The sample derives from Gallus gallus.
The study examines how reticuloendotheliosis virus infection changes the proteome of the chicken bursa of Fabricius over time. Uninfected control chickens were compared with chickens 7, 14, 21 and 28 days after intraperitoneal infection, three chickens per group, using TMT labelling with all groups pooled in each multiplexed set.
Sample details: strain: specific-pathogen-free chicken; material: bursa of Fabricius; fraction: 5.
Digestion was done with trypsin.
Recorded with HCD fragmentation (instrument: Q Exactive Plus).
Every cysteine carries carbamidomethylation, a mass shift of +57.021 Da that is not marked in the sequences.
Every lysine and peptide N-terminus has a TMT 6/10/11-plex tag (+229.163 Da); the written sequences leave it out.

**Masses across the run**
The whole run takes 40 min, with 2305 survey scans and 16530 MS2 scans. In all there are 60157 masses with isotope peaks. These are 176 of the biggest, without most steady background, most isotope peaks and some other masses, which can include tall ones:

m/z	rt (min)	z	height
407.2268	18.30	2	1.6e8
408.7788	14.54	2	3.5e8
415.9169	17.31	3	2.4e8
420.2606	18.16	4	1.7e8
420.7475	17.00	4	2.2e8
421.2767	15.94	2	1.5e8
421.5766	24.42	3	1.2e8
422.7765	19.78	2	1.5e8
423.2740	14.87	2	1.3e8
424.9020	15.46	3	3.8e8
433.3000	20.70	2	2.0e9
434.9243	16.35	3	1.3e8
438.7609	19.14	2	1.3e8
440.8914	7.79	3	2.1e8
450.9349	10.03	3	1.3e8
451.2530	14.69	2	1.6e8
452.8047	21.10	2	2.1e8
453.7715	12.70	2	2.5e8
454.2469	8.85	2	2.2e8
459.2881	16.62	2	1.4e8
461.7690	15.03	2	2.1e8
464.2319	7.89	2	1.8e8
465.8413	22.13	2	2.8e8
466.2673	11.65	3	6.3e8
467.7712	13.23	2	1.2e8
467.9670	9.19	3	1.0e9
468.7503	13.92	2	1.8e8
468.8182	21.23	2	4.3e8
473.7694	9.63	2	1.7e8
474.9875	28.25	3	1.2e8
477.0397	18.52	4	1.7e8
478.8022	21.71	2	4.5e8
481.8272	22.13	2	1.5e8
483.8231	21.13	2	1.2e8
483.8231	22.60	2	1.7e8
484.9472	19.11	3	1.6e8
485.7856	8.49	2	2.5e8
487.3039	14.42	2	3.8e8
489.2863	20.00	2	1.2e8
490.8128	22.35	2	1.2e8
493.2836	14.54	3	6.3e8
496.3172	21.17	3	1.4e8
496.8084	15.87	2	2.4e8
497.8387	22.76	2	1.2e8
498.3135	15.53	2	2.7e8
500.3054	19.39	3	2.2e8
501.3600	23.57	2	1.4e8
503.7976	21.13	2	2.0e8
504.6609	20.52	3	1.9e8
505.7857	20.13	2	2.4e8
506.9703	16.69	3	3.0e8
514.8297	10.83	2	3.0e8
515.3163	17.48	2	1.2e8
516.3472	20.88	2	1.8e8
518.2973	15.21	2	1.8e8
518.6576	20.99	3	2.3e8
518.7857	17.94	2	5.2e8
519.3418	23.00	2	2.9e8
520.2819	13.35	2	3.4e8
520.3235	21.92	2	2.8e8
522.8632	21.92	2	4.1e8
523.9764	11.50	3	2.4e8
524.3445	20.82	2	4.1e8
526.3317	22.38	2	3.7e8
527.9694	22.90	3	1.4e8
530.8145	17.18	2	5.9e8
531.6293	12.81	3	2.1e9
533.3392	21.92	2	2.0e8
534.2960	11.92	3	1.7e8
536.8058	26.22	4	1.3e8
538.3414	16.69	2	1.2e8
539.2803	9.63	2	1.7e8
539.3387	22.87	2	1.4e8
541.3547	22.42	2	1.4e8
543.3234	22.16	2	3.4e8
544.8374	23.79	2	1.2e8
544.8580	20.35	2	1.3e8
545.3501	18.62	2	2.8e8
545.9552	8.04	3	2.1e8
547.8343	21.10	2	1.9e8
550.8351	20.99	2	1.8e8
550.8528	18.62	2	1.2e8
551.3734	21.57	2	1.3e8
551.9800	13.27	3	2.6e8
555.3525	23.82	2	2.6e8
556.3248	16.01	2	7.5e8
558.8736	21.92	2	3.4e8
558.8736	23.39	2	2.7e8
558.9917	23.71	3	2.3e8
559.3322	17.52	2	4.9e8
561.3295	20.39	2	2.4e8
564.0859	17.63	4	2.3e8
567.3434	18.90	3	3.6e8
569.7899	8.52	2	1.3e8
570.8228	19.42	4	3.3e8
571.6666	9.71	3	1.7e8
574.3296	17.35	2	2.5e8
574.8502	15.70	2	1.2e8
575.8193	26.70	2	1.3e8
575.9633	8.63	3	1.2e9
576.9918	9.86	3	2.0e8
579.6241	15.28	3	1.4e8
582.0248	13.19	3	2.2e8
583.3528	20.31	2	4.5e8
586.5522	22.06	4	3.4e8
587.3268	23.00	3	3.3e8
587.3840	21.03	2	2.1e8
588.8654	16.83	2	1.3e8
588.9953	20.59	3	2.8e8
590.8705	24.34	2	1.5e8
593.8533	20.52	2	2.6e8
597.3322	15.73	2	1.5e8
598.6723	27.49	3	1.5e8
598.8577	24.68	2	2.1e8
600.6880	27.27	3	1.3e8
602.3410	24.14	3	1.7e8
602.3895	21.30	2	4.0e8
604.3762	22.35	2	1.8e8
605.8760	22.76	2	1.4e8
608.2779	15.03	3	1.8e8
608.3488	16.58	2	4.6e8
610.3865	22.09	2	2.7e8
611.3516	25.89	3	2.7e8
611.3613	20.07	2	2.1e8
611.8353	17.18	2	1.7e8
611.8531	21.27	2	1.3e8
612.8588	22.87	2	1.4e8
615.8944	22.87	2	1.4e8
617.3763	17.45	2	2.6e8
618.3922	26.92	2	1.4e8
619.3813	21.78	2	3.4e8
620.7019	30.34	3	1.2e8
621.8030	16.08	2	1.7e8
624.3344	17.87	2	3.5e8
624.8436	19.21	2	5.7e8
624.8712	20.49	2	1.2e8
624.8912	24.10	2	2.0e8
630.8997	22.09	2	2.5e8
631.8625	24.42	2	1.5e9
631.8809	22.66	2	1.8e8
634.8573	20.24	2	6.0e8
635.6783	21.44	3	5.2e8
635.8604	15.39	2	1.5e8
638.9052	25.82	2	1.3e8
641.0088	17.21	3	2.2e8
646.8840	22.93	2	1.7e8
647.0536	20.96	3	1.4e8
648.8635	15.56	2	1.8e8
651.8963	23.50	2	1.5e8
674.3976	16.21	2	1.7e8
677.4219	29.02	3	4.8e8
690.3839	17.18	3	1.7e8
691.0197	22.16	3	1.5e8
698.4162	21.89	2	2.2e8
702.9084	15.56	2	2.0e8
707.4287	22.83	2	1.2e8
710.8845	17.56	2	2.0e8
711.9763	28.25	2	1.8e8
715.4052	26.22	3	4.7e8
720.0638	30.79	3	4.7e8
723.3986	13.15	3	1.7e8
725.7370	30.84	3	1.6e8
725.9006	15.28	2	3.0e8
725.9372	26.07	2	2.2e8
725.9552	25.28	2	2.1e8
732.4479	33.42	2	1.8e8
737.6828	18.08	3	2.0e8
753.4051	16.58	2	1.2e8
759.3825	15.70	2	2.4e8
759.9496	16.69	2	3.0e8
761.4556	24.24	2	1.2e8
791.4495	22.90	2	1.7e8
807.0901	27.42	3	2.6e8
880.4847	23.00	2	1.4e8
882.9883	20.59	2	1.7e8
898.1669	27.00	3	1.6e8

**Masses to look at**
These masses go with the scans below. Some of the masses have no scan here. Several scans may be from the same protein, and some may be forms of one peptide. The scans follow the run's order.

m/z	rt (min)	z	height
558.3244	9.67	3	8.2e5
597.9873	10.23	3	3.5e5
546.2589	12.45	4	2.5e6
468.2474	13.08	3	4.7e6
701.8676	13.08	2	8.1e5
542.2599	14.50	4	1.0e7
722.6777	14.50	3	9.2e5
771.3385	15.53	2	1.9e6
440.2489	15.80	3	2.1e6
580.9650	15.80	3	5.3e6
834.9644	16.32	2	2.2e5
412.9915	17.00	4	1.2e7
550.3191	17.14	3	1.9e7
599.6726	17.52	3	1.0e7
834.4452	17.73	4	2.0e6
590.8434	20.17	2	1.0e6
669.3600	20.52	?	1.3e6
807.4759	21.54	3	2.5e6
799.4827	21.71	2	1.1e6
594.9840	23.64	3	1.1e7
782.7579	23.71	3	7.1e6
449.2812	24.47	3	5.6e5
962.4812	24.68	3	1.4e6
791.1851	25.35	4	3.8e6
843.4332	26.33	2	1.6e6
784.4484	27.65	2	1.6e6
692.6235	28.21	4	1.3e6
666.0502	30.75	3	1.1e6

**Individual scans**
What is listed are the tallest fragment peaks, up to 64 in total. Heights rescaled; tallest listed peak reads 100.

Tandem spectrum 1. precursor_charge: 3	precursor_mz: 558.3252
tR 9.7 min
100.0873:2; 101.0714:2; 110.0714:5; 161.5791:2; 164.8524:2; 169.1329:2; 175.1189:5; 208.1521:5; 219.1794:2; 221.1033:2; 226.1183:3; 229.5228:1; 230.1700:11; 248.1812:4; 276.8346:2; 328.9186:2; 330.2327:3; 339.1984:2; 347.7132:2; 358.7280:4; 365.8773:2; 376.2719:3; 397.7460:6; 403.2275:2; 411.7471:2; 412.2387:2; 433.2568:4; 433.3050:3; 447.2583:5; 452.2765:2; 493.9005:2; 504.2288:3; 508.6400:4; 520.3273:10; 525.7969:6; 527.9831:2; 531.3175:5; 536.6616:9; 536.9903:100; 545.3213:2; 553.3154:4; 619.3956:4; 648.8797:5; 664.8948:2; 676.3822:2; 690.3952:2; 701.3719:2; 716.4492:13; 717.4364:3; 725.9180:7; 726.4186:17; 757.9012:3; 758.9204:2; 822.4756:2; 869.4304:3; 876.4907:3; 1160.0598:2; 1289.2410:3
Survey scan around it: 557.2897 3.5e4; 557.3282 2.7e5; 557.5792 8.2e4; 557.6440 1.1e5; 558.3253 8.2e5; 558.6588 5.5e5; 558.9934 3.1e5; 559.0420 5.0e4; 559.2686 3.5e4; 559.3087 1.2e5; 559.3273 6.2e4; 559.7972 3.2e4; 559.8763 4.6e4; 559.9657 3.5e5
Explained peaks: 101.0714: imm Q | 230.1700: tag ion | 358.7280: y5++ | 376.2719: y1 | 520.3273: y3 | 536.9903: parent-CH4SO+++ | 619.3956: y4 | 648.8797: y10++ | 716.4492: y5 | 822.4756: b5-CH4SO
Hits:
  M(ox)RPQQAPVSGK [90%]
Protein: Golgin subfamily A member 7 (GOLGA7, Q5ZLC9)

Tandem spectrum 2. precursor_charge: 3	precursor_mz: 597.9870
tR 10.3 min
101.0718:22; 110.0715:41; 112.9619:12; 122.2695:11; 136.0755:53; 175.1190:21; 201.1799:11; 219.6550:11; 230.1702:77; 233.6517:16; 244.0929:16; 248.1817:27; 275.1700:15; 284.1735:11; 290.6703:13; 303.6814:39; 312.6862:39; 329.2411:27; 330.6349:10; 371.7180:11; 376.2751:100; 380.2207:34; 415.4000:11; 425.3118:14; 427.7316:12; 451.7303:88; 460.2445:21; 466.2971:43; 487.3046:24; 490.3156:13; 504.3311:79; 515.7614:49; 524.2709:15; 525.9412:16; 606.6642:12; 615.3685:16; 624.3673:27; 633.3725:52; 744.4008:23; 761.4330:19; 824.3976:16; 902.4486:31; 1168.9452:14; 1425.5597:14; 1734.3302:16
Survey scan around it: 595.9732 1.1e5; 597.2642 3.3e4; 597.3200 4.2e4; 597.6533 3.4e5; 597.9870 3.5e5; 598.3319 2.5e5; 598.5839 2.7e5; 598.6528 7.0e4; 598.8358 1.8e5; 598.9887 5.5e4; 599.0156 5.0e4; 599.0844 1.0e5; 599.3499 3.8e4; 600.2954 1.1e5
Explained peaks: 101.0718: imm Q | 110.0715: imm H | 136.0755: imm Y | 230.1702: tag ion | 233.6517: b2++ | 244.0929: int DQ | 275.1700: b3-H2O++ | 284.1735: b3++ | 303.6814: b4-H2O++ | 312.6862: b4++ | 329.2411: b1 | 376.2751: y1 | 451.7303: b6++ | 466.2971: b2 | 487.3046: y2-NH3 | 504.3311: y2 | 515.7614: b7++ | 615.3685: y3-H2O | 624.3673: b4 | 633.3725: y3 | 744.4008: y4-NH3 | 761.4330: y4 | 902.4486: b6
Hits:
  VHTGYDQQEQK selected as M+1 [99%]
Protein: non-specific serine/threonine protein kinase (PAK4, A0A8V0Y955)

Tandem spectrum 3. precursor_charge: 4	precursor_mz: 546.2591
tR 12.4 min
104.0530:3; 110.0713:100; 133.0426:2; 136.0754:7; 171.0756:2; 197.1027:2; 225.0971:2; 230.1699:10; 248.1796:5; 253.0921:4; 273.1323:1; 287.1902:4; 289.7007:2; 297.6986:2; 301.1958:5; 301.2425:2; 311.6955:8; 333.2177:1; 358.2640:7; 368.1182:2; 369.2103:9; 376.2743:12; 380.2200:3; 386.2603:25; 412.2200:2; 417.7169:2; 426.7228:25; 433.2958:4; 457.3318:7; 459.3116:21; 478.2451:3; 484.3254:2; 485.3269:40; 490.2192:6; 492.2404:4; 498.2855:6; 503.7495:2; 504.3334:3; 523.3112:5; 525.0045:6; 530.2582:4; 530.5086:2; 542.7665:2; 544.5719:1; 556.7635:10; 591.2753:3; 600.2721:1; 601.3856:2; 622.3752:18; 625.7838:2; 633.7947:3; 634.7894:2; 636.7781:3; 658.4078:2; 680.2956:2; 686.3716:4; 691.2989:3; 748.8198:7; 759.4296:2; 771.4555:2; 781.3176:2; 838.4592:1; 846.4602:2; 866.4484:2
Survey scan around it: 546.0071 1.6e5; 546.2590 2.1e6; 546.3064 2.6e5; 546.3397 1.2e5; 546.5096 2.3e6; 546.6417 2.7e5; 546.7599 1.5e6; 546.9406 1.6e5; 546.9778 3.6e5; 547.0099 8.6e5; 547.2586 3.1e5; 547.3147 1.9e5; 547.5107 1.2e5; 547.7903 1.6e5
Explained peaks: 104.0530: imm M | 110.0713: imm H | 133.0426: imm C(cam) | 136.0754: imm Y | 197.1027: int SH-CO | 225.0971: int SH | 230.1699: tag ion | 253.0921: int HD | 287.1902: b1 | 311.6955: b4++ | 358.2640: a2 | 368.1182: int HDD | 369.2103: b5++ | 376.2743: y1 | 380.2200: y4-CH4SO++ | 386.2603: b2 | 412.2200: y4++ | 417.7169: b6-H2O++ | 426.7228: b6++ | 457.3318: a3 | 459.3116: y2-CH4SO | 485.3269: b3 | 492.2404: b7++ | 523.3112: y2 | 530.2582: parent-CH4SO++++ | 530.5086: parent-CH4SO++++ iso1 | 556.7635: b8++ | 600.2721: y7++ | 622.3752: y3-CH4SO | 636.7781: b9++ | 680.2956: b10++ | 686.3716: y3 | 748.8198: b11++ | 759.4296: y4-CH4SO | 846.4602: y5-CH4SO
Hits:
  GVVHDDMECSHYM(ox)K [99%]
Protein: Methionine aminopeptidase 2 (METAP2, A0A8V0YJE7)

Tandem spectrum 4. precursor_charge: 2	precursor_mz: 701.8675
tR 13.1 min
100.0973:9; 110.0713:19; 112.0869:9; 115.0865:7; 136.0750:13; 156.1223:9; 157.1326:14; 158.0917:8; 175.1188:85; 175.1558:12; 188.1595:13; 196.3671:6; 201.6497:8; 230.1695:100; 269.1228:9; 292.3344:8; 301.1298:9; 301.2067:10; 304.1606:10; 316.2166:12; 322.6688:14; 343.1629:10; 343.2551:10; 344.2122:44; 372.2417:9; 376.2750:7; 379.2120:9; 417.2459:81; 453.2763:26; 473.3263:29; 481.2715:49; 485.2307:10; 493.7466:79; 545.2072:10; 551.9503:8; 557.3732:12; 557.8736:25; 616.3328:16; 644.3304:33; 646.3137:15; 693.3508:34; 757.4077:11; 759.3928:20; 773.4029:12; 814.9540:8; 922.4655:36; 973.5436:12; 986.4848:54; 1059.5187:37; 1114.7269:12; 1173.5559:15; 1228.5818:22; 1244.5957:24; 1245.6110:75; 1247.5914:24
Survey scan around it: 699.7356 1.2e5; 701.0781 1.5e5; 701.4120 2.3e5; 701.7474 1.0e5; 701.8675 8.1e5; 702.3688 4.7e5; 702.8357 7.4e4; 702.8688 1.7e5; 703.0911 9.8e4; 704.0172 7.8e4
Explained peaks: 110.0713: imm H | 112.0869: imm R-NH3 | 136.0750: imm Y | 158.0917: y1-NH3 | 175.1188: y1 | 230.1695: tag ion | 301.1298: int HY | 304.1606: y2 | 316.2166: a1 | 343.1629: int LND | 344.2122: b1 | 379.2120: b4++ | 417.2459: y3 | 453.2763: a2 | 481.2715: b2 | 485.2307: b6-NH3++ | 493.7466: b6++ | 616.3328: a3 | 644.3304: b3 | 646.3137: y5 | 693.3508: parent-NH3++ | 759.3928: y6 | 922.4655: y7 | 986.4848: b6 | 1059.5187: y8
Hits:
  NHYLNDIER [99%]
Protein: long-chain-fatty-acid--CoA ligase (ACSL4, A0A8V0YSN7)

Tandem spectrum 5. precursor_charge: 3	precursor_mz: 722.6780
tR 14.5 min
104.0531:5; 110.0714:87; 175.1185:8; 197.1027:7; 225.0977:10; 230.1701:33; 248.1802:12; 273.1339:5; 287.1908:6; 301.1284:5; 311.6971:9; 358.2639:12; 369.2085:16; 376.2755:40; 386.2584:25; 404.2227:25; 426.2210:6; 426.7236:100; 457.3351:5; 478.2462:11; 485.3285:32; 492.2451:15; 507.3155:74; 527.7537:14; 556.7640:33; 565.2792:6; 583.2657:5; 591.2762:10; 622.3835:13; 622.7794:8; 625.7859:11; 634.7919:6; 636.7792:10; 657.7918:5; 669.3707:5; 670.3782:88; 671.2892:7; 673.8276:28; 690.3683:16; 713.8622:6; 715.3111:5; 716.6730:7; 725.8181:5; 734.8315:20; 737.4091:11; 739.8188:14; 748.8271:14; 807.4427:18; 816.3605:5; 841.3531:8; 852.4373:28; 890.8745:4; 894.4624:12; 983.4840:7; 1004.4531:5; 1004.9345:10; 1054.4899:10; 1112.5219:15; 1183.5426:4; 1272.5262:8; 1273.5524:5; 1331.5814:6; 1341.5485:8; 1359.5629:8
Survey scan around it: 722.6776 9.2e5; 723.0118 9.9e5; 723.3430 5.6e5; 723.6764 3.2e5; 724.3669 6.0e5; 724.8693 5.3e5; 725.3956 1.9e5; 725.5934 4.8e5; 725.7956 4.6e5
Relative to scan 3, the neutral mass is about 16.00 Da lighter. The peaks in common include that scan's b4++, b5++, b6++, b7++, b8++, b9++, b11++ and y1. Moved by the same mass, divided by the ion's charge: scan 3's y2 to 507.3155, y3 to 670.3782, y4++ to 404.2227.
Explained peaks: 104.0531: imm M | 110.0714: imm H | 197.1027: int SH-CO | 225.0977: int SH | 230.1701: tag ion | 273.1339: int HY-CO | 287.1908: b1 | 301.1284: int HY | 311.6971: b4++ | 358.2639: a2 | 369.2085: b5++ | 376.2755: y1 | 386.2584: b2 | 404.2227: y4++ | 426.7236: b6++ | 457.3351: a3 | 485.3285: b3 | 492.2451: b7++ | 507.3155: y2 | 527.7537: y6++ | 556.7640: b8++ | 583.2657: y7-H2O++ | 622.3835: b4 | 636.7792: b9++ | 657.7918: y8++ | 670.3782: y3 | 671.2892: b10-H2O++ | 715.3111: y9++ | 716.6730: parent-H2O+++ | 737.4091: b5 | 739.8188: b11-H2O++ | 748.8271: b11++ | 807.4427: y4 | 841.3531: y11++ | 852.4373: b6 | 890.8745: y12++ | 894.4624: y5 | 983.4840: b7 | 1054.4899: y6 | 1112.5219: b8 | 1183.5426: y7 | 1331.5814: a10 | 1359.5629: b10
Hits:
  GVVHDDMECSHYMK [99%]
Protein: Methionine aminopeptidase 2 (METAP2, A0A8V0YJE7)

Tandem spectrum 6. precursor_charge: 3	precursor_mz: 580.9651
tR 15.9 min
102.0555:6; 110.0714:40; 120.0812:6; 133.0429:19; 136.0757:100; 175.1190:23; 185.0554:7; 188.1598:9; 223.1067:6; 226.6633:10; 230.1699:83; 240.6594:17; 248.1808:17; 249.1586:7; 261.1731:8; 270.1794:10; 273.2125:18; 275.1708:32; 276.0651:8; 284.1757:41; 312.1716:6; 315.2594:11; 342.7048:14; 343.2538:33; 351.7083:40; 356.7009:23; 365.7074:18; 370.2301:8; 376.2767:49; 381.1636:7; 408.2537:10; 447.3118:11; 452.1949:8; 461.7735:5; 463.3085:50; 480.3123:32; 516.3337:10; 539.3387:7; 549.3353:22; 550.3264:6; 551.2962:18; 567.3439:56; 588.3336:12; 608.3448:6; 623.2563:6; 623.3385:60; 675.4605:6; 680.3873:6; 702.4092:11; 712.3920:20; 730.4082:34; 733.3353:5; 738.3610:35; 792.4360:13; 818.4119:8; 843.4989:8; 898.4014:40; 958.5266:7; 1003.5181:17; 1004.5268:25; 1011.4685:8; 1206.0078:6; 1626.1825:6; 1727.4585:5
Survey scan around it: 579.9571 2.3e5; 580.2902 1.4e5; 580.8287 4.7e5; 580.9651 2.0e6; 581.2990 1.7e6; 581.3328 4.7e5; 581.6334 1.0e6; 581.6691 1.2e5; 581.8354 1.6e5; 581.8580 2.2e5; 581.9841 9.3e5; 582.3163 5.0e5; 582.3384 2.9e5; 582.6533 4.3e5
Explained peaks: 110.0714: imm H | 133.0429: imm C(cam) | 136.0757: imm Y | 230.1699: tag ion | 240.6594: b2++ | 275.1708: b3-H2O++ | 276.0651: int CD | 284.1757: b3++ | 312.1716: y3++ | 315.2594: a1 | 343.2538: b1 | 356.7009: b4-H2O++ | 365.7074: b4++ | 376.2767: y1 | 463.3085: y2 | 480.3123: b2 | 549.3353: b3-H2O | 567.3439: b3 | 623.3385: y3 | 702.4092: a4 | 712.3920: b4-H2O | 730.4082: b4 | 738.3610: y4 | 843.4989: b5 | 898.4014: y5 | 1003.5181: b6 | 1011.4685: y6
Hits:
  IHSYICDCSK [99%]
Protein: Short chain dehydrogenase/reductase family 16C, member 5 (SDR16C5, A0A8V0XIB1)

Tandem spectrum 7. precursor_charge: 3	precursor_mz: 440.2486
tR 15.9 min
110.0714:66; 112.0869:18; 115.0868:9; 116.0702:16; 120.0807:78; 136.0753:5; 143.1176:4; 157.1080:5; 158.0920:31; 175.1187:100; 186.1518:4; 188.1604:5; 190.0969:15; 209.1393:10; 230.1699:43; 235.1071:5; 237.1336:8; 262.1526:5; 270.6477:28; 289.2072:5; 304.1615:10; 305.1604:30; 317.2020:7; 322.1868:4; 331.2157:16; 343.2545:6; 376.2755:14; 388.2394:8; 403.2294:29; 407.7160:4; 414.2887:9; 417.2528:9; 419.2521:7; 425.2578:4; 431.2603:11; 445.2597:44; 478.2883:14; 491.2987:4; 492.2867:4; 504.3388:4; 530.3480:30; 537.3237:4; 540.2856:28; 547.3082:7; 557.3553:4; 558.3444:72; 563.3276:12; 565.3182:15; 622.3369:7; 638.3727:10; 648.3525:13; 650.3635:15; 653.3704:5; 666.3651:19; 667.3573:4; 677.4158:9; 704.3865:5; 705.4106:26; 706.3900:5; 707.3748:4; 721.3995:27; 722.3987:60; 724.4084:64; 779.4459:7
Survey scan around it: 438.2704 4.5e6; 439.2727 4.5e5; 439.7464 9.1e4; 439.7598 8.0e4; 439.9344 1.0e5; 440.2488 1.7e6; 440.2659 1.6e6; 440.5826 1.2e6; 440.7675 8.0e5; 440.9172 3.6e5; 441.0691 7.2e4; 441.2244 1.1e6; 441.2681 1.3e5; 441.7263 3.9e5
Explained peaks: 110.0714: imm H | 112.0869: imm R-NH3 | 120.0807: imm F | 157.1080: y1-H2O | 158.0920: y1-NH3 | 175.1187: y1 | 209.1393: int HV-CO | 230.1699: tag ion | 235.1071: int FS | 237.1336: int HV | 270.6477: y4++ | 304.1615: y2 | 331.2157: b1 | 403.2294: y3 | 478.2883: b2 | 537.3237: a3 | 540.2856: y4 | 547.3082: b3-H2O | 565.3182: b3 | 638.3727: a4 | 648.3525: b4-H2O | 653.3704: y5 | 666.3651: b4 | 779.4459: b5
Hits:
  TFSTLHVER [99%]
Protein: Dolichyl-phosphate beta-glucosyltransferase (ALG5, A0A8V0XKY7)

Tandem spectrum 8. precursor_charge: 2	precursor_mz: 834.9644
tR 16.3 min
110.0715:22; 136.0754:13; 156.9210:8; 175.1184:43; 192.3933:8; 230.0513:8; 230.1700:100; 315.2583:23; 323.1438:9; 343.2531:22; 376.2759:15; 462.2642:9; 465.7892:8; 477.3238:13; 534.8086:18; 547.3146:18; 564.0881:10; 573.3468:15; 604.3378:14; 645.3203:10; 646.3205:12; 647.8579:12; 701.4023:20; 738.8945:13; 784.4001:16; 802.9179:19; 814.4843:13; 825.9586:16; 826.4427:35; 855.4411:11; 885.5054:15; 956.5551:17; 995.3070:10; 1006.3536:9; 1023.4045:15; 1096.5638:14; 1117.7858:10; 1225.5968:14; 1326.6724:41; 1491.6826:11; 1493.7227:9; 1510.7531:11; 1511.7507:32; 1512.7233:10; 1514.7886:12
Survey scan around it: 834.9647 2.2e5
Explained peaks: 110.0715: imm H | 175.1184: y1 | 230.1700: tag ion | 315.2583: a1 | 323.1438: int AHN | 343.2531: b1 | 462.2642: y4 | 547.3146: b8++ | 573.3468: b3 | 604.3378: b9++ | 647.8579: b10++ | 701.4023: b4 | 738.8945: b12-H2O++ | 784.4001: y7 | 814.4843: b5 | 825.9586: parent-H2O++ | 826.4427: parent-NH3++ | 855.4411: y8 | 956.5551: b7 | 1326.6724: y12
Hits:
  ITEQLAAHNSSLR [99%]
Protein: B-TFIID TATA-box binding protein associated factor 1 (BTAF1, A0A1D5P1T4)

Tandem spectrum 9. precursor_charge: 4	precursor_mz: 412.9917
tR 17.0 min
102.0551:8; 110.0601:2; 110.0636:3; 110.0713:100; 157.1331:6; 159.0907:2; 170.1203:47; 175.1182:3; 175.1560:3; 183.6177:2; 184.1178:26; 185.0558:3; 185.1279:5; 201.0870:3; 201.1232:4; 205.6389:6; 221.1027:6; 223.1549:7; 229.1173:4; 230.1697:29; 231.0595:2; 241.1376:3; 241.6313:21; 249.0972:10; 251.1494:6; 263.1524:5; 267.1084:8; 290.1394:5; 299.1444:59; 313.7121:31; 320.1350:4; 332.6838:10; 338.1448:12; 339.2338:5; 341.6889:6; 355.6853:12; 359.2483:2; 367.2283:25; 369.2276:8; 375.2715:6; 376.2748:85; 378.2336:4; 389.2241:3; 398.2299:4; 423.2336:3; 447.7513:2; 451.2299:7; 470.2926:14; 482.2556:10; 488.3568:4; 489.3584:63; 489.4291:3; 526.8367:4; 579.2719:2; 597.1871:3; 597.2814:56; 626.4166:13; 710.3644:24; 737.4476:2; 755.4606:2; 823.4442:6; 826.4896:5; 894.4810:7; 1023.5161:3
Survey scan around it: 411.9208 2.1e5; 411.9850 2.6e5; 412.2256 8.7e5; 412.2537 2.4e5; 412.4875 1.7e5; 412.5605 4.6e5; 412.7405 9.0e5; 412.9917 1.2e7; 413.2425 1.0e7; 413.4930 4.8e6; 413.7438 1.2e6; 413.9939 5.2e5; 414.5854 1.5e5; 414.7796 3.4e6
Explained peaks: 102.0551: imm E | 110.0713: imm H | 157.1331: int LA-CO | 184.1178: b1++ | 185.1279: int LA | 201.0870: int AE | 201.1232: int DL-CO | 223.1549: int HI-CO | 229.1173: int DL | 230.1697: tag ion | 231.0595: int DD | 241.6313: b2++ | 249.0972: int EH-H2O | 251.1494: int HI | 267.1084: int EH | 290.1394: b3-H2O++ | 299.1444: b3++ | 313.7121: y3++ | 320.1350: int AEH-H2O | 338.1448: int AEH | 339.2338: a1 | 355.6853: b4++ | 359.2483: y1-NH3 | 367.2283: b1 | 369.2276: y4-H2O++ | 376.2748: y1 | 378.2336: y4++ | 447.7513: b6++ | 451.2299: int LAEH | 470.2926: y6++ | 482.2556: b2 | 489.3584: y2 | 526.8367: y7++ | 579.2719: b3-H2O | 597.2814: b3 | 626.4166: y3 | 710.3644: b4 | 737.4476: y4-H2O | 755.4606: y4 | 823.4442: b5 | 826.4896: y5 | 894.4810: b6
Hits:
  HDDLLAEHIK [99%]
Protein: Integrator complex subunit 3 (INTS3, A0A8V1AI04)

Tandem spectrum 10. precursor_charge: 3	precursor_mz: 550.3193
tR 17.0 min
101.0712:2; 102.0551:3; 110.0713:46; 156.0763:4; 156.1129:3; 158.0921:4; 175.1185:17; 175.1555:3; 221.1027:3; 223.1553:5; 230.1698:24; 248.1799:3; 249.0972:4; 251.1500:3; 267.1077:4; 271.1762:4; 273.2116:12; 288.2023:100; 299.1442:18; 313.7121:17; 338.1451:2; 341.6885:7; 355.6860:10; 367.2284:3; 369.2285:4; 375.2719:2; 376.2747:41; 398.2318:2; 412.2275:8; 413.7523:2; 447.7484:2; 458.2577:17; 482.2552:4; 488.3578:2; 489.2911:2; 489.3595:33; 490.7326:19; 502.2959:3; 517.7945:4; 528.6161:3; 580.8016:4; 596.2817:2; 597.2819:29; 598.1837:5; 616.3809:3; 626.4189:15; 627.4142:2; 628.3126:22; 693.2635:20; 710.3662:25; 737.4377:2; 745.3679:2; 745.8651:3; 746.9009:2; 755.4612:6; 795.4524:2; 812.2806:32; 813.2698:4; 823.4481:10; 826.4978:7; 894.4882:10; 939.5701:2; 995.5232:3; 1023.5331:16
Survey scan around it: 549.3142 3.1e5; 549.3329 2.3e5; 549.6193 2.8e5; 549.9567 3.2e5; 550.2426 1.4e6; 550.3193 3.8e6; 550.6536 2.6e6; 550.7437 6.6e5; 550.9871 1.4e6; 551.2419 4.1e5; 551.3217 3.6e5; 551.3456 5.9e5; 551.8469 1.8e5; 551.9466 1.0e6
Same neutral mass as scan 9, at another charge and at about the same time. Recurring here: scan 9's b6, b6++, y1, y2, y3, y3++, y4 and y5.
Explained peaks: 102.0551: imm E | 110.0713: imm H | 223.1553: int HI-CO | 230.1698: tag ion | 249.0972: int EH-H2O | 251.1500: int HI | 267.1077: int EH | 299.1442: b3++ | 313.7121: y3++ | 338.1451: int AEH | 355.6860: b4++ | 367.2284: b1 | 369.2285: y4-H2O++ | 376.2747: y1 | 412.2275: b5++ | 413.7523: y5++ | 447.7484: b6++ | 482.2552: b2 | 489.3595: y2 | 580.8016: b8++ | 597.2819: b3 | 626.4189: y3 | 710.3662: b4 | 755.4612: y4 | 795.4524: a5 | 823.4481: b5 | 826.4978: y5 | 894.4882: b6 | 1023.5331: b7
Hits:
  HDDLLAEHIK [99%]
Protein: Integrator complex subunit 3 (INTS3, A0A8V1AI04)

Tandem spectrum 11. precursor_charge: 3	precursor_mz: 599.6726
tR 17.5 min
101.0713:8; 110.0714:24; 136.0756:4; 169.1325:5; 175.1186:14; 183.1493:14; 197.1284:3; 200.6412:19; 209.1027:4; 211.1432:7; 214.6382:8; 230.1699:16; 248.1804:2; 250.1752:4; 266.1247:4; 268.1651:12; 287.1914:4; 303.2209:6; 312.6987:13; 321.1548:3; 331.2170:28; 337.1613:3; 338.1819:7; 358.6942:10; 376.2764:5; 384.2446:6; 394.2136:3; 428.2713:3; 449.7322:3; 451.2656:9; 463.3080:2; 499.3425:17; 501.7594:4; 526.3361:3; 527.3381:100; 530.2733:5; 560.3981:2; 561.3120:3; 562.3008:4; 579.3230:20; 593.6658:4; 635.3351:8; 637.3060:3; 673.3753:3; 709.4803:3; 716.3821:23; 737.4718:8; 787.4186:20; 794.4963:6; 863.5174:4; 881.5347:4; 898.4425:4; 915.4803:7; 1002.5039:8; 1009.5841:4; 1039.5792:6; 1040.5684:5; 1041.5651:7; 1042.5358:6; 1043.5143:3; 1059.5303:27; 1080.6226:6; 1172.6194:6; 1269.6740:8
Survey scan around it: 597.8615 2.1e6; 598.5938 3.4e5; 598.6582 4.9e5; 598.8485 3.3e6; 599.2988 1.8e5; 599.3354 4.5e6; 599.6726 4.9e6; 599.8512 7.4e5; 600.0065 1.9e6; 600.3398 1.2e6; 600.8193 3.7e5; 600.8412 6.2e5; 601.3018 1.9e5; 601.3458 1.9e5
Explained peaks: 101.0713: imm Q | 110.0714: imm H | 136.0756: imm Y | 169.1325: int PV-CO | 175.1186: y1 | 183.1493: int PL-CO | 197.1284: int PV | 209.1027: int AH | 211.1432: int PL | 230.1699: tag ion | 266.1247: int HQ | 268.1651: int PLG | 303.2209: a1 | 321.1548: y2-NH3 | 331.2170: b1 | 337.1613: int QAH | 338.1819: y2 | 358.6942: y5++ | 394.2136: y6++ | 428.2713: b2 | 449.7322: y7-NH3++ | 451.2656: y3 | 499.3425: a3 | 501.7594: y8++ | 527.3381: b3 | 530.2733: y9++ | 561.3120: y4-H2O | 562.3008: y4-NH3 | 579.3230: y4 | 593.6658: parent-NH3+++ | 635.3351: y11++ | 673.3753: b11++ | 709.4803: a5 | 716.3821: y5 | 737.4718: b5 | 787.4186: y6 | 794.4963: b6 | 863.5174: b7-H2O | 881.5347: b7 | 898.4425: y7-NH3 | 915.4803: y7 | 1002.5039: y8 | 1009.5841: b8 | 1059.5303: y9 | 1080.6226: b9 | 1172.6194: y10 | 1269.6740: y11
Hits:
  TPVPLGSQAHQIYR selected as M+1 [99%]
Protein: 3-hydroxyisobutyrate dehydrogenase (HIBADH, A0A1D5PH80)

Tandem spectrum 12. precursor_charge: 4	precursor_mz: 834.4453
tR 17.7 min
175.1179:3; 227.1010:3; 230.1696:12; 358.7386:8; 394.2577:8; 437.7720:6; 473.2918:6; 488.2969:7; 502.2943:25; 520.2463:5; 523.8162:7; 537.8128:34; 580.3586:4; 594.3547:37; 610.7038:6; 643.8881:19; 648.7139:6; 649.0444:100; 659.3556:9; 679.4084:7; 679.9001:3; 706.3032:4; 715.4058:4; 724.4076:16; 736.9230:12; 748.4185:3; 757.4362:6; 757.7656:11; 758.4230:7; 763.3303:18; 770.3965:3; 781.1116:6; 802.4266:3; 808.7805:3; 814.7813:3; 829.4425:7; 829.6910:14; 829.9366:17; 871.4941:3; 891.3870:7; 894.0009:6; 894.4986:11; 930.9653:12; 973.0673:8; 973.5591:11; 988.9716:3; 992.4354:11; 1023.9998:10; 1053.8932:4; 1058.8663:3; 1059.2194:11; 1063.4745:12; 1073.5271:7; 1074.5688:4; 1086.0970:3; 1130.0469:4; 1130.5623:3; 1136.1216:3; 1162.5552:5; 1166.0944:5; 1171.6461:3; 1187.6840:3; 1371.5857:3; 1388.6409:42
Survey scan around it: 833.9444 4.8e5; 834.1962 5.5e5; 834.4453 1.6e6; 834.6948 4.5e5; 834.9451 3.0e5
Explained peaks: 175.1179: y1 | 227.1010: int PE | 230.1696: tag ion | 358.7386: b2++ | 394.2577: b3++ | 437.7720: b4++ | 473.2918: int DK | 502.2943: b5++ | 520.2463: y5 | 537.8128: b6++ | 594.3547: b7++ | 610.7038: b11+++ | 643.8881: b8++ | 649.0444: b12+++ | 659.3556: int ADKD | 679.4084: b9++ | 706.3032: y7 | 724.4076: b14+++ | 736.9230: b10++ | 757.4362: b15+++ | 757.7656: b15+++ iso1 | 763.3303: y8 | 781.1116: b16+++ | 814.7813: b17+++ | 829.4425: parent-H2O++++ | 829.6910: parent-NH3++++ | 829.9366: parent-NH3++++ iso1 | 891.3870: y9 | 930.9653: y16++ | 973.0673: b12++ | 992.4354: y10 | 1023.9998: y18++ | 1063.4745: y11 | 1073.5271: y19++ | 1086.0970: b14++ | 1162.5552: y12 | 1187.6840: b7 | 1388.6409: y14
Hits:
  KEASEALVADKDPEVATQGGENSSGR selected as M+2 [99%]
Protein: Integral membrane protein 2 (ITM2A, F1P4X6)

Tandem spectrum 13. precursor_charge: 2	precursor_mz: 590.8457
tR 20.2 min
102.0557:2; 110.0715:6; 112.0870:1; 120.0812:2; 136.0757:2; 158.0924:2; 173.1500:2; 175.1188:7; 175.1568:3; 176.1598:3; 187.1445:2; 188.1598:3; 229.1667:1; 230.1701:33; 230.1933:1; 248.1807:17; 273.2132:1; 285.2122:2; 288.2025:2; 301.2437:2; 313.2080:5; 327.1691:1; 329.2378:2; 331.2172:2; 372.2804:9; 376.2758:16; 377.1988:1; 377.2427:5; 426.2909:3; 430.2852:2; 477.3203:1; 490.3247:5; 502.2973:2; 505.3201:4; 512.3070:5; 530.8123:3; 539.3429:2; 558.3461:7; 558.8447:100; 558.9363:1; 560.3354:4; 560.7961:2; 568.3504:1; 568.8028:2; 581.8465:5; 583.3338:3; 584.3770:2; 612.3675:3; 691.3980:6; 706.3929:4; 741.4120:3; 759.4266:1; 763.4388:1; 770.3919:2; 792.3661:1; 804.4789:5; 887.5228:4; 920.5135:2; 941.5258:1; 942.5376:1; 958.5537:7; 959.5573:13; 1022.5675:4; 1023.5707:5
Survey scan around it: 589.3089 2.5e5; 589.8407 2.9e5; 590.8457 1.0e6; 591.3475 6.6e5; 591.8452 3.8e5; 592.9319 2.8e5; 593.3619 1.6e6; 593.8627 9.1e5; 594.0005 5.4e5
Explained peaks: nothing assigned
Hits: none found

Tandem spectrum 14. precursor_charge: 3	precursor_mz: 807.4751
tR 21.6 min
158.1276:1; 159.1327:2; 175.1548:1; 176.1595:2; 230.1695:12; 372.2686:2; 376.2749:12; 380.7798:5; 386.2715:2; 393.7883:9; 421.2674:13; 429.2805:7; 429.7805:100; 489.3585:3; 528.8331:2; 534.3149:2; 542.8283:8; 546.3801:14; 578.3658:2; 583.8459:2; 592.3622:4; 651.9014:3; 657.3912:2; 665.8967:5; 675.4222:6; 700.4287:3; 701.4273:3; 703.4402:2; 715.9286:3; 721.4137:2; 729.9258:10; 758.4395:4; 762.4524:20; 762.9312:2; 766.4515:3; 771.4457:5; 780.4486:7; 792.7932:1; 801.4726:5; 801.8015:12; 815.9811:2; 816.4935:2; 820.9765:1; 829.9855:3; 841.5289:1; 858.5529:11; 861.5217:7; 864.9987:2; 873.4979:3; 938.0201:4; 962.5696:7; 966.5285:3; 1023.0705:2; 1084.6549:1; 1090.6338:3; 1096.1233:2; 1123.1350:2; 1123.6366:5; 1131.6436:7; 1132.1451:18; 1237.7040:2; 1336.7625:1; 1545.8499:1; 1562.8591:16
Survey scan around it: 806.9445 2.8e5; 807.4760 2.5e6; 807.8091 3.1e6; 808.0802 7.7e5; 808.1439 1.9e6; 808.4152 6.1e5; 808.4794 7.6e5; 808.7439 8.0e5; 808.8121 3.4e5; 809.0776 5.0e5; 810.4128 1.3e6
Explained peaks: 230.1695: tag ion | 372.2686: b2++ | 376.2749: y1 | 386.2715: b1 | 421.2674: b3-NH3++ | 429.7805: b3++ | 489.3585: y2 | 534.3149: b5-NH3++ | 542.8283: b5++ | 546.3801: y3 | 583.8459: b6-NH3++ | 592.3622: b6++ | 665.8967: b7++ | 675.4222: y4 | 721.4137: b8-NH3++ | 729.9258: b8++ | 762.4524: y5 | 771.4457: b9-H2O++ | 780.4486: b9++ | 801.4726: parent-H2O+++ | 801.8015: parent-NH3+++ | 820.9765: b10-H2O++ | 829.9855: b10++ | 841.5289: b3-NH3 | 858.5529: b3 | 861.5217: y6 | 873.4979: b11++ | 938.0201: b12++ | 962.5696: y7 | 966.5285: b13++ | 1023.0705: b14++ | 1084.6549: b5 | 1090.6338: y8 | 1237.7040: y9 | 1336.7625: y10 | 1562.8591: y12
Hits:
  RKDPEVFQTVSEGLK [99%]
Protein: EHD3 protein (RCJMB04_3g13, Q5ZM17)

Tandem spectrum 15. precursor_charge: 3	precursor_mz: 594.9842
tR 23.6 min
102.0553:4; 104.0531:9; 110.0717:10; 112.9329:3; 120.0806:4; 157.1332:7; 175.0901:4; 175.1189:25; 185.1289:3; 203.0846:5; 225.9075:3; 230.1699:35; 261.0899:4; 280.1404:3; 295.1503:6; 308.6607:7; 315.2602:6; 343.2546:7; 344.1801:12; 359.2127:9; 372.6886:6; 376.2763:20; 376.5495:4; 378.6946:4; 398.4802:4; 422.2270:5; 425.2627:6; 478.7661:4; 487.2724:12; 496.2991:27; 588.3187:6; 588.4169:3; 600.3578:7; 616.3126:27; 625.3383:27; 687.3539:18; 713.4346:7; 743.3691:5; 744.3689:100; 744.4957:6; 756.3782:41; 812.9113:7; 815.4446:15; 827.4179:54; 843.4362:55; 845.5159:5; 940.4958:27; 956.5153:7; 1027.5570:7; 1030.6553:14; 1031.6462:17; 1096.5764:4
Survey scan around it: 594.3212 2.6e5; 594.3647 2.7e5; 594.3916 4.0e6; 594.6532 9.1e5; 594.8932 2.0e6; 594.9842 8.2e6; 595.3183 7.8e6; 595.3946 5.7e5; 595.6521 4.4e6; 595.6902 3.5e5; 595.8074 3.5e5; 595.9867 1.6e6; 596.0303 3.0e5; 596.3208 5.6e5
Explained peaks: 102.0553: imm E | 104.0531: imm M | 110.0717: imm H | 157.1332: int LA-CO | 175.0901: int AM-CO | 175.1189: y1 | 185.1289: int LA | 203.0846: int AM | 230.1699: tag ion | 261.0899: int ME | 295.1503: y2-NH3 | 359.2127: b1 | 378.6946: y6++ | 425.2627: y3 | 487.2724: b2 | 496.2991: y4 | 588.3187: a3 | 616.3126: b3 | 625.3383: y5 | 687.3539: b4 | 744.3689: b5 | 756.3782: y6 | 815.4446: a6 | 827.4179: y7 | 843.4362: b6 | 940.4958: y8 | 956.5153: b7 | 1027.5570: b8 | 1096.5764: y10
Hits:
  EQEAGVLAMEALHR [99%]
Protein: B-TFIID TATA-box binding protein associated factor 1 (BTAF1, A0A1D5P1T4)

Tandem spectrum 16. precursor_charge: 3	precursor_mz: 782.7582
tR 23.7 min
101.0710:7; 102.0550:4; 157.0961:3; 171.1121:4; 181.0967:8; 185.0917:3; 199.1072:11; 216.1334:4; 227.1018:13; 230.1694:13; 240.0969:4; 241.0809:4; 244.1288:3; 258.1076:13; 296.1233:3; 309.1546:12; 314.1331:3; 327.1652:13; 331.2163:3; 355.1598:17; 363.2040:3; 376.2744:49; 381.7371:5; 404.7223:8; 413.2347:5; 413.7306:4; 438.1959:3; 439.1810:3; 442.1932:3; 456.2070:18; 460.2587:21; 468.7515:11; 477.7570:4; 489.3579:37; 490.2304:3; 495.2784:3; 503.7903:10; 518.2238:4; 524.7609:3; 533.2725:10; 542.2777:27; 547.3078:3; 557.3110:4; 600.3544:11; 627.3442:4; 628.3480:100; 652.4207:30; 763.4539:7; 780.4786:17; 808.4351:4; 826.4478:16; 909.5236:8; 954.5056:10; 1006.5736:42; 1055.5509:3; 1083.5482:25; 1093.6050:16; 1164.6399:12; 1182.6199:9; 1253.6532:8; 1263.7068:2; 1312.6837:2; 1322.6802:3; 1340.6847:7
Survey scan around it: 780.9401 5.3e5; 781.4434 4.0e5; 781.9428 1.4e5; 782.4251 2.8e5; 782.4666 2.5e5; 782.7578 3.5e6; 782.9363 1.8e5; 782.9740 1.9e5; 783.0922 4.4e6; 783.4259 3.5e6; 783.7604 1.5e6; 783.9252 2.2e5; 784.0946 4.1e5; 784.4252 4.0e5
Explained peaks: 101.0710: imm Q | 102.0550: imm E | 157.0961: int SP-CO | 171.1121: int VA | 181.0967: int PT-H2O | 185.0917: int SP | 199.1072: int PT | 227.1018: int EP | 230.1694: tag ion | 240.0969: int QE-H2O | 258.1076: int QE | 296.1233: int SPE-H2O | 309.1546: int PTQ-H2O | 314.1331: int SPE | 327.1652: int PTQ | 331.2163: b1 | 355.1598: int PEQ | 376.2744: y1 | 442.1932: int SPEQ | 456.2070: int PTQE | 460.2587: b2 | 489.3579: y2 | 495.2784: y6-NH3++ | 503.7903: y6++ | 518.2238: int PEQY | 547.3078: y7++ | 557.3110: b3 | 600.3544: a4 | 628.3480: b4 | 652.4207: y3 | 763.4539: y4-NH3 | 780.4786: y4 | 808.4351: b6-H2O | 826.4478: b6 | 909.5236: y5 | 954.5056: b7 | 1006.5736: y6 | 1055.5509: a8 | 1083.5482: b8 | 1093.6050: y7 | 1164.6399: y8 | 1182.6199: b9 | 1253.6532: b10 | 1263.7068: y9 | 1312.6837: a11 | 1322.6802: b11-H2O | 1340.6847: b11
Hits:
  TEPAPTQEVASPEQYIK [99%]
Protein: Eukaryotic translation initiation factor 4E (EIF4E, A0A8V0XMZ0)

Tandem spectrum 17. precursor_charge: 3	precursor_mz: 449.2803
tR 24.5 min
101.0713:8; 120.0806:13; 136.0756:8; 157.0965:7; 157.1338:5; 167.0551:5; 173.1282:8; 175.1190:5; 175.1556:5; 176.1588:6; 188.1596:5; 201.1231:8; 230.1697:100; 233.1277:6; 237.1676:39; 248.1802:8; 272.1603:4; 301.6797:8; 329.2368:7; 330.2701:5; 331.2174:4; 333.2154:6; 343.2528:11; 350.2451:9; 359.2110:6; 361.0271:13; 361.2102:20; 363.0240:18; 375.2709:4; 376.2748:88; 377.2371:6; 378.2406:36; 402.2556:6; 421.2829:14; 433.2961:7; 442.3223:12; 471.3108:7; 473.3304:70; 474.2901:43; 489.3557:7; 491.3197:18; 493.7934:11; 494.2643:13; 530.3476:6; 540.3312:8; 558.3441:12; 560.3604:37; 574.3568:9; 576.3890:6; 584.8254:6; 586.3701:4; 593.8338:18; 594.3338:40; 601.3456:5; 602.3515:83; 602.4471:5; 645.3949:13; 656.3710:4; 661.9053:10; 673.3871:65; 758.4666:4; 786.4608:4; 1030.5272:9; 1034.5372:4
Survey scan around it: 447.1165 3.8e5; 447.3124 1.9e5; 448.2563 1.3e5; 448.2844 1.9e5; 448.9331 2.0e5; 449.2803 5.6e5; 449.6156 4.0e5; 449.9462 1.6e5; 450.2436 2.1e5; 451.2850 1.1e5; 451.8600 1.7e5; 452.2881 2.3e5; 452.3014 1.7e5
Explained peaks: 101.0713: imm Q | 173.1282: int IS-CO | 201.1231: int IS | 230.1697: tag ion | 237.1676: y2++ | 272.1603: int AIS | 333.2154: a1 | 361.2102: b1 | 376.2748: y1 | 473.3304: y2 | 474.2901: b2 | 560.3604: y3 | 574.3568: a3 | 602.3515: b3 | 645.3949: a4 | 656.3710: b4-NH3 | 673.3871: b4 | 786.4608: b5
Hits:
  MLQAISPK [99%]
Protein: choline-phosphate cytidylyltransferase (PCYT1A, A0A8V0YIW5)

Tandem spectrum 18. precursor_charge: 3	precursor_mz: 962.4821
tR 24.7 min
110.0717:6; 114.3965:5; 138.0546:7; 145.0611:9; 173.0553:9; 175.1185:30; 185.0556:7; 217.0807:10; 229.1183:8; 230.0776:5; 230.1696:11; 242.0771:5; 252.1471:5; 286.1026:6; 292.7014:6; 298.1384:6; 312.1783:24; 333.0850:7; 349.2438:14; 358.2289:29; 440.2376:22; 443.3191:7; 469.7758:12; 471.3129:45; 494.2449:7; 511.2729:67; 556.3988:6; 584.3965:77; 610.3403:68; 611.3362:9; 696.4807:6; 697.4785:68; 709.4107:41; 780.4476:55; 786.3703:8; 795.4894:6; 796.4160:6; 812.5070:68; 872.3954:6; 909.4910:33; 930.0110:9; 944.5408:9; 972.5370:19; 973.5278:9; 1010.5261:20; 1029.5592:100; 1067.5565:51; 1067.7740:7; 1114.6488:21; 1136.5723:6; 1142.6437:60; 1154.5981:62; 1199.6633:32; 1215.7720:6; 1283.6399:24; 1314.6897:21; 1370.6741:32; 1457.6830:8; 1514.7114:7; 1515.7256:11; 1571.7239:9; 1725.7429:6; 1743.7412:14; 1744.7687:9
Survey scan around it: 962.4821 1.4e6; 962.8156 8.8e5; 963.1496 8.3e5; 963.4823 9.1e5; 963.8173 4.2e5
Explained peaks: 110.0717: imm H | 145.0611: int GS | 173.0553: int GN(deam) | 175.1185: y1 | 217.0807: int SE | 229.1183: int LD | 230.0776: int GN(deam)G | 230.1696: tag ion | 312.1783: y2 | 333.0850: int DCG | 358.2289: b1 | 440.2376: y3 | 443.3191: a2 | 471.3129: b2 | 494.2449: y4-NH3 | 511.2729: y4 | 556.3988: a3 | 584.3965: b3 | 610.3403: y5 | 697.4785: b4 | 709.4107: y6 | 780.4476: y7 | 786.3703: y16++ | 795.4894: b5-NH3 | 812.5070: b5 | 872.3954: y18++ | 909.4910: y8 | 944.5408: a6 | 972.5370: b6 | 1010.5261: y9 | 1029.5592: b7 | 1067.5565: y10 | 1114.6488: a8 | 1136.5723: y11-H2O | 1142.6437: b8 | 1154.5981: y11 | 1199.6633: b9 | 1283.6399: y12 | 1314.6897: b10 | 1370.6741: y13 | 1457.6830: y14 | 1514.7114: y15 | 1515.7256: y15 iso1 | 1571.7239: y16
Hits:
  QLLLDCGLGN(deam)GGSSESGTEAVVAQHR [90%]
Protein: B-TFIID TATA-box binding protein associated factor 1 (BTAF1, A0A1D5P1T4)

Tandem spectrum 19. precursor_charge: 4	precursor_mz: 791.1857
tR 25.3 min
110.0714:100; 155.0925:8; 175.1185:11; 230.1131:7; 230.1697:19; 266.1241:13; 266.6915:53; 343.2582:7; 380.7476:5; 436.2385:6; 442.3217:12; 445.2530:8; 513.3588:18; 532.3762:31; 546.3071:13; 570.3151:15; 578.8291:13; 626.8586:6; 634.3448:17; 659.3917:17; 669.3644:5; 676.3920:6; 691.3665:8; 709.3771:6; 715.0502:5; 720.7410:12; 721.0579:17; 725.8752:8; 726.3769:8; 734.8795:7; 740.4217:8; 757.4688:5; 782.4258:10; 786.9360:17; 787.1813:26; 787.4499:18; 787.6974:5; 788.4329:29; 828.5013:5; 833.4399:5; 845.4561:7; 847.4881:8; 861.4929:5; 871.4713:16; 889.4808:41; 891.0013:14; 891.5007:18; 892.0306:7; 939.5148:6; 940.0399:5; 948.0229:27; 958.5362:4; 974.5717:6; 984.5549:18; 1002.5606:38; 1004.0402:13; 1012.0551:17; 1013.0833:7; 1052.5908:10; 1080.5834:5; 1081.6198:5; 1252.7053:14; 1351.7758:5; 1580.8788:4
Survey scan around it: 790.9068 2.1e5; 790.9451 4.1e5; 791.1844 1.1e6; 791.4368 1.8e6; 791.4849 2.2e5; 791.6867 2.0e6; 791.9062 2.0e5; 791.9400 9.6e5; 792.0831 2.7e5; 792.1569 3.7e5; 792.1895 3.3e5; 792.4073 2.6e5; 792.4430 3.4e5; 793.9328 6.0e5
Explained peaks: 110.0714: imm H | 175.1185: y1 | 230.1131: int TQ | 230.1697: tag ion | 266.1241: int HQ | 266.6915: y2++ | 380.7476: y4++ | 532.3762: y2 | 546.3071: b3 | 570.3151: b8++ | 626.8586: y8++ | 634.3448: b9++ | 659.3917: b4 | 676.3920: y9++ | 691.3665: b10++ | 725.8752: b11-H2O++ | 726.3769: b11-H2O++ iso1 | 734.8795: b11++ | 740.4217: y10++ | 782.4258: b12-H2O++ | 788.4329: b5 | 833.4399: b13-NH3++ | 847.4881: y12++ | 871.4713: b6-H2O | 889.4808: b6 | 891.0013: y13++ | 891.5007: y13++ iso1 | 939.5148: y14-NH3++ | 948.0229: y14++ | 974.5717: a7 | 984.5549: b7-H2O | 1002.5606: b7 | 1012.0551: y15++ | 1052.5908: y6 | 1080.5834: y16++ | 1252.7053: y8 | 1351.7758: y9 | 1580.8788: y11
Hits:
  NTTLETLHQNSITQVSIYEIDKR [99%]
Protein: Actin-related protein 2/3 complex subunit (ARPC1A, Q5ZJI7)

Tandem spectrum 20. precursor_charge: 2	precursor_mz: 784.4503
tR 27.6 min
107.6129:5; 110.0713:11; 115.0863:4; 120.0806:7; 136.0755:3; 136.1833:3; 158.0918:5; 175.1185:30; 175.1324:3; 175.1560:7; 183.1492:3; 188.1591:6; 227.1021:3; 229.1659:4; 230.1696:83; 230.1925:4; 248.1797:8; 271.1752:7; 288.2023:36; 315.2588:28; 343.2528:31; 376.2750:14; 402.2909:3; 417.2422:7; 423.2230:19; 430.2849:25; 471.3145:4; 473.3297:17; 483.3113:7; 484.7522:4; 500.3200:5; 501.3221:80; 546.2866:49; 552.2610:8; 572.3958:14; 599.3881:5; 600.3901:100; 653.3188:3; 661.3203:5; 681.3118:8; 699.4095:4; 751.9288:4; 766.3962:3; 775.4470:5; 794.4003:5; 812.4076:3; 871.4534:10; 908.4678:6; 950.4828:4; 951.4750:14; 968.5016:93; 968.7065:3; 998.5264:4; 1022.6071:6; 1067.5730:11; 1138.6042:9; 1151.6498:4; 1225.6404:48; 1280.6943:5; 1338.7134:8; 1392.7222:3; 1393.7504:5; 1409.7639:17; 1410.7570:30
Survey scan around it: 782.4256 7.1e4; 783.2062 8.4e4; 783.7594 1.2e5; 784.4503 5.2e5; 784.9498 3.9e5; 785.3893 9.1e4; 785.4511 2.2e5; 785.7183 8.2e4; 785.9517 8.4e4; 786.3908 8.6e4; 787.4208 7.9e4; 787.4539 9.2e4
Explained peaks: 158.0918: y1-NH3 | 175.1185: y1 | 230.1696: tag ion | 271.1752: y2-NH3 | 288.2023: y2 | 315.2588: a1 | 343.2528: b1 | 402.2909: a2 | 417.2422: y3 | 423.2230: int PPLD | 430.2849: b2 | 473.3297: a3 | 483.3113: b3-H2O | 484.7522: y8++ | 501.3221: b3 | 546.2866: y4 | 552.2610: int PPLDE | 572.3958: a4 | 600.3901: b4 | 661.3203: y5 | 681.3118: int PPLDEE | 775.4470: parent-H2O++ | 871.4534: y7 | 950.4828: y8-H2O | 951.4750: y8-NH3 | 968.5016: y8 | 1022.6071: b8 | 1067.5730: y9 | 1138.6042: y10 | 1151.6498: b9 | 1225.6404: y11 | 1280.6943: b10
Hits:
  ISAVPPLDEELR [99%]
Protein: Rab3 GTPase-activating protein catalytic subunit (RAB3GAP1, A0A8V0ZAZ7)

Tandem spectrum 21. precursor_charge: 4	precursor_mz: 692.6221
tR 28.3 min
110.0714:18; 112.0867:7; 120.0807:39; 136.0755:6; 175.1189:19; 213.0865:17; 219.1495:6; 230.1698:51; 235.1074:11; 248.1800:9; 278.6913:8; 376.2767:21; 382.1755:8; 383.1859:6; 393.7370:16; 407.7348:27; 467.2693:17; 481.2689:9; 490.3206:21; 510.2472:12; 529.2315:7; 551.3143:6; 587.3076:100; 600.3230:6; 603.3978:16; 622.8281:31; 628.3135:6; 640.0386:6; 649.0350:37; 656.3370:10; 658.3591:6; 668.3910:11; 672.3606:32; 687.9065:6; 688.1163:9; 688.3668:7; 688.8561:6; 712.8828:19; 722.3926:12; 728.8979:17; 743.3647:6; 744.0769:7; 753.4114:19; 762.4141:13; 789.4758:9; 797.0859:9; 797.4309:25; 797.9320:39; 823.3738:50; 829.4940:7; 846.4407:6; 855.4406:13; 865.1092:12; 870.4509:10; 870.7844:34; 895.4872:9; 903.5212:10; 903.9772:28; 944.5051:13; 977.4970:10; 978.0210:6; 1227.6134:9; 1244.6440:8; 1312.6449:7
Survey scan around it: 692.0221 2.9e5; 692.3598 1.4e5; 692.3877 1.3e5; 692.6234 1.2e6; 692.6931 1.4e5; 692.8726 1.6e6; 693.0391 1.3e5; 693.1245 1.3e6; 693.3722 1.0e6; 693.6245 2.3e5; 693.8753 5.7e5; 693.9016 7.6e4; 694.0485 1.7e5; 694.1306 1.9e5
Explained peaks: 112.0867: imm R-NH3 | 120.0807: imm F | 175.1189: y1 | 213.0865: int PD | 230.1698: tag ion | 278.6913: b3++ | 407.7348: b5++ | 481.2689: b6++ | 510.2472: y4 | 587.3076: b8++ | 622.8281: b9++ | 649.0350: b13+++ | 656.3370: y9++ | 668.3910: b4-NH3 | 672.3606: b10++ | 688.1163: parent-H2O++++ | 688.3668: parent-NH3++++ | 712.8828: y10++ | 728.8979: b11++ | 753.4114: b16+++ | 762.4141: y11++ | 797.0859: b17+++ | 797.4309: b5-NH3 | 797.9320: y12++ | 823.3738: y7 | 846.4407: y13-H2O++ | 855.4406: y13++ | 865.1092: b19+++ | 903.9772: y14++ | 944.5051: b6-NH3 | 977.4970: y15++ | 1227.6134: b9-NH3 | 1244.6440: b9
Hits:
  AVREEFPDAVIMKPSEMFGR [99%]
Protein: NADH dehydrogenase [ubiquinone] 1 alpha subcomplex subunit 9, mitochondrial (NDUFA9, A0A8V0ZX57)

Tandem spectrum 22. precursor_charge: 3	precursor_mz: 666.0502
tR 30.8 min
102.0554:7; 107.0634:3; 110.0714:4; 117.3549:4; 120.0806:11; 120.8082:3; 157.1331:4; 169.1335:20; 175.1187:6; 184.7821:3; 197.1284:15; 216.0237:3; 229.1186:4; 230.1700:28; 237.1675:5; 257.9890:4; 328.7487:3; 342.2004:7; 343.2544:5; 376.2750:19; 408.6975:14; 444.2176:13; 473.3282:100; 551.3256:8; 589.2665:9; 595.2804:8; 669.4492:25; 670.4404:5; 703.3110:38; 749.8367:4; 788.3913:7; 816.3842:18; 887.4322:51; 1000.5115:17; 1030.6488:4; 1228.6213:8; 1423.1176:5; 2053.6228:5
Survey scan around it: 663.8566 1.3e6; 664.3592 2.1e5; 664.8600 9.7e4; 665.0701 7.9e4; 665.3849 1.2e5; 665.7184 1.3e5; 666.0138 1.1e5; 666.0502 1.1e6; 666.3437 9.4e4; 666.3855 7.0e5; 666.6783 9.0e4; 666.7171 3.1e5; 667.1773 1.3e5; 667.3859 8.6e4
Explained peaks: 102.0554: imm E | 169.1335: int VP-CO | 197.1284: int VP | 229.1186: int ID | 230.1700: tag ion | 237.1675: y2++ | 342.2004: int IID | 376.2750: y1 | 473.3282: y2 | 589.2665: b3 | 669.4492: y4 | 703.3110: b4 | 816.3842: b5 | 887.4322: b6 | 1000.5115: b7 | 1228.6213: b9
Hits:
  EDDNIAIIDVPVPK [99%]
Protein: Integral membrane protein 2 (ITM2A, F1P4X6)

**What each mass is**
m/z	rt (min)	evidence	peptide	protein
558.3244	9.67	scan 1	M(ox)RPQQAPVSGK	GOLGA7
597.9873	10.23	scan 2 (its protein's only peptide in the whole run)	VHTGYDQQEQK selected as M+1	PAK4 (rests on one peptide)
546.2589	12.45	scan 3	GVVHDDMECSHYM(ox)K	METAP2
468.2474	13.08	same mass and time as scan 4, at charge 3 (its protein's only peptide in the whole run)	NHYLNDIER	ACSL4 (rests on one peptide)
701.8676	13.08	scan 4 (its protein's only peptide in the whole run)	NHYLNDIER	ACSL4 (rests on one peptide)
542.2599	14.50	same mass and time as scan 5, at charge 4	GVVHDDMECSHYMK	METAP2
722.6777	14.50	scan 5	GVVHDDMECSHYMK	METAP2
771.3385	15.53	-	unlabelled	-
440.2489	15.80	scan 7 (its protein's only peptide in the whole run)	TFSTLHVER	ALG5 (rests on one peptide)
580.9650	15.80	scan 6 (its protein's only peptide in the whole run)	IHSYICDCSK	SDR16C5 (rests on one peptide)
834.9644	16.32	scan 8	ITEQLAAHNSSLR	BTAF1
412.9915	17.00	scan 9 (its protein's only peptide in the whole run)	HDDLLAEHIK	INTS3 (rests on one peptide)
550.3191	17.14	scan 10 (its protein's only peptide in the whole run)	HDDLLAEHIK	INTS3 (rests on one peptide)
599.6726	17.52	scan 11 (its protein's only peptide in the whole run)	TPVPLGSQAHQIYR selected as M+1	HIBADH (rests on one peptide)
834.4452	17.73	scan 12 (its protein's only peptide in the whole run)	KEASEALVADKDPEVATQGGENSSGR selected as M+2	ITM2A (rests on one peptide)
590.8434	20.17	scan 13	unlabelled	-
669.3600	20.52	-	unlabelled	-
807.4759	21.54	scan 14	RKDPEVFQTVSEGLK	EHD3 protein (Q5ZM17)
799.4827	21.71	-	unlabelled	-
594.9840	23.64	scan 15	EQEAGVLAMEALHR	BTAF1
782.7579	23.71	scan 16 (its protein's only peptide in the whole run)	TEPAPTQEVASPEQYIK	EIF4E (rests on one peptide)
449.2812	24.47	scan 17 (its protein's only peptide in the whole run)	MLQAISPK	PCYT1A (rests on one peptide)
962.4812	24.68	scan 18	QLLLDCGLGN(deam)GGSSESGTEAVVAQHR	BTAF1
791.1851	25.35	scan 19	NTTLETLHQNSITQVSIYEIDKR	ARPC1A
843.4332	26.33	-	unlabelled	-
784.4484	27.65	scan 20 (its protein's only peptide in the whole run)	ISAVPPLDEELR	RAB3GAP1 (rests on one peptide)
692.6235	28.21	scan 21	AVREEFPDAVIMKPSEMFGR	NDUFA9
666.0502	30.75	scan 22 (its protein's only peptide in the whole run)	EDDNIAIIDVPVPK	ITM2A (rests on one peptide)

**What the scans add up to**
- Scans 8, 15 and 18: 3 peptides of B-TFIID TATA-box binding protein associated factor 1 (BTAF1, A0A1D5P1T4). These scans cover residues 1474-1487, 1589-1601 and 1614-1639 of its 1843 residues.
- Scans 12 and 22: 2 peptides of Integral membrane protein 2 (ITM2A, F1P4X6). These scans cover residues 18-43 and 107-120 of its 251 residues.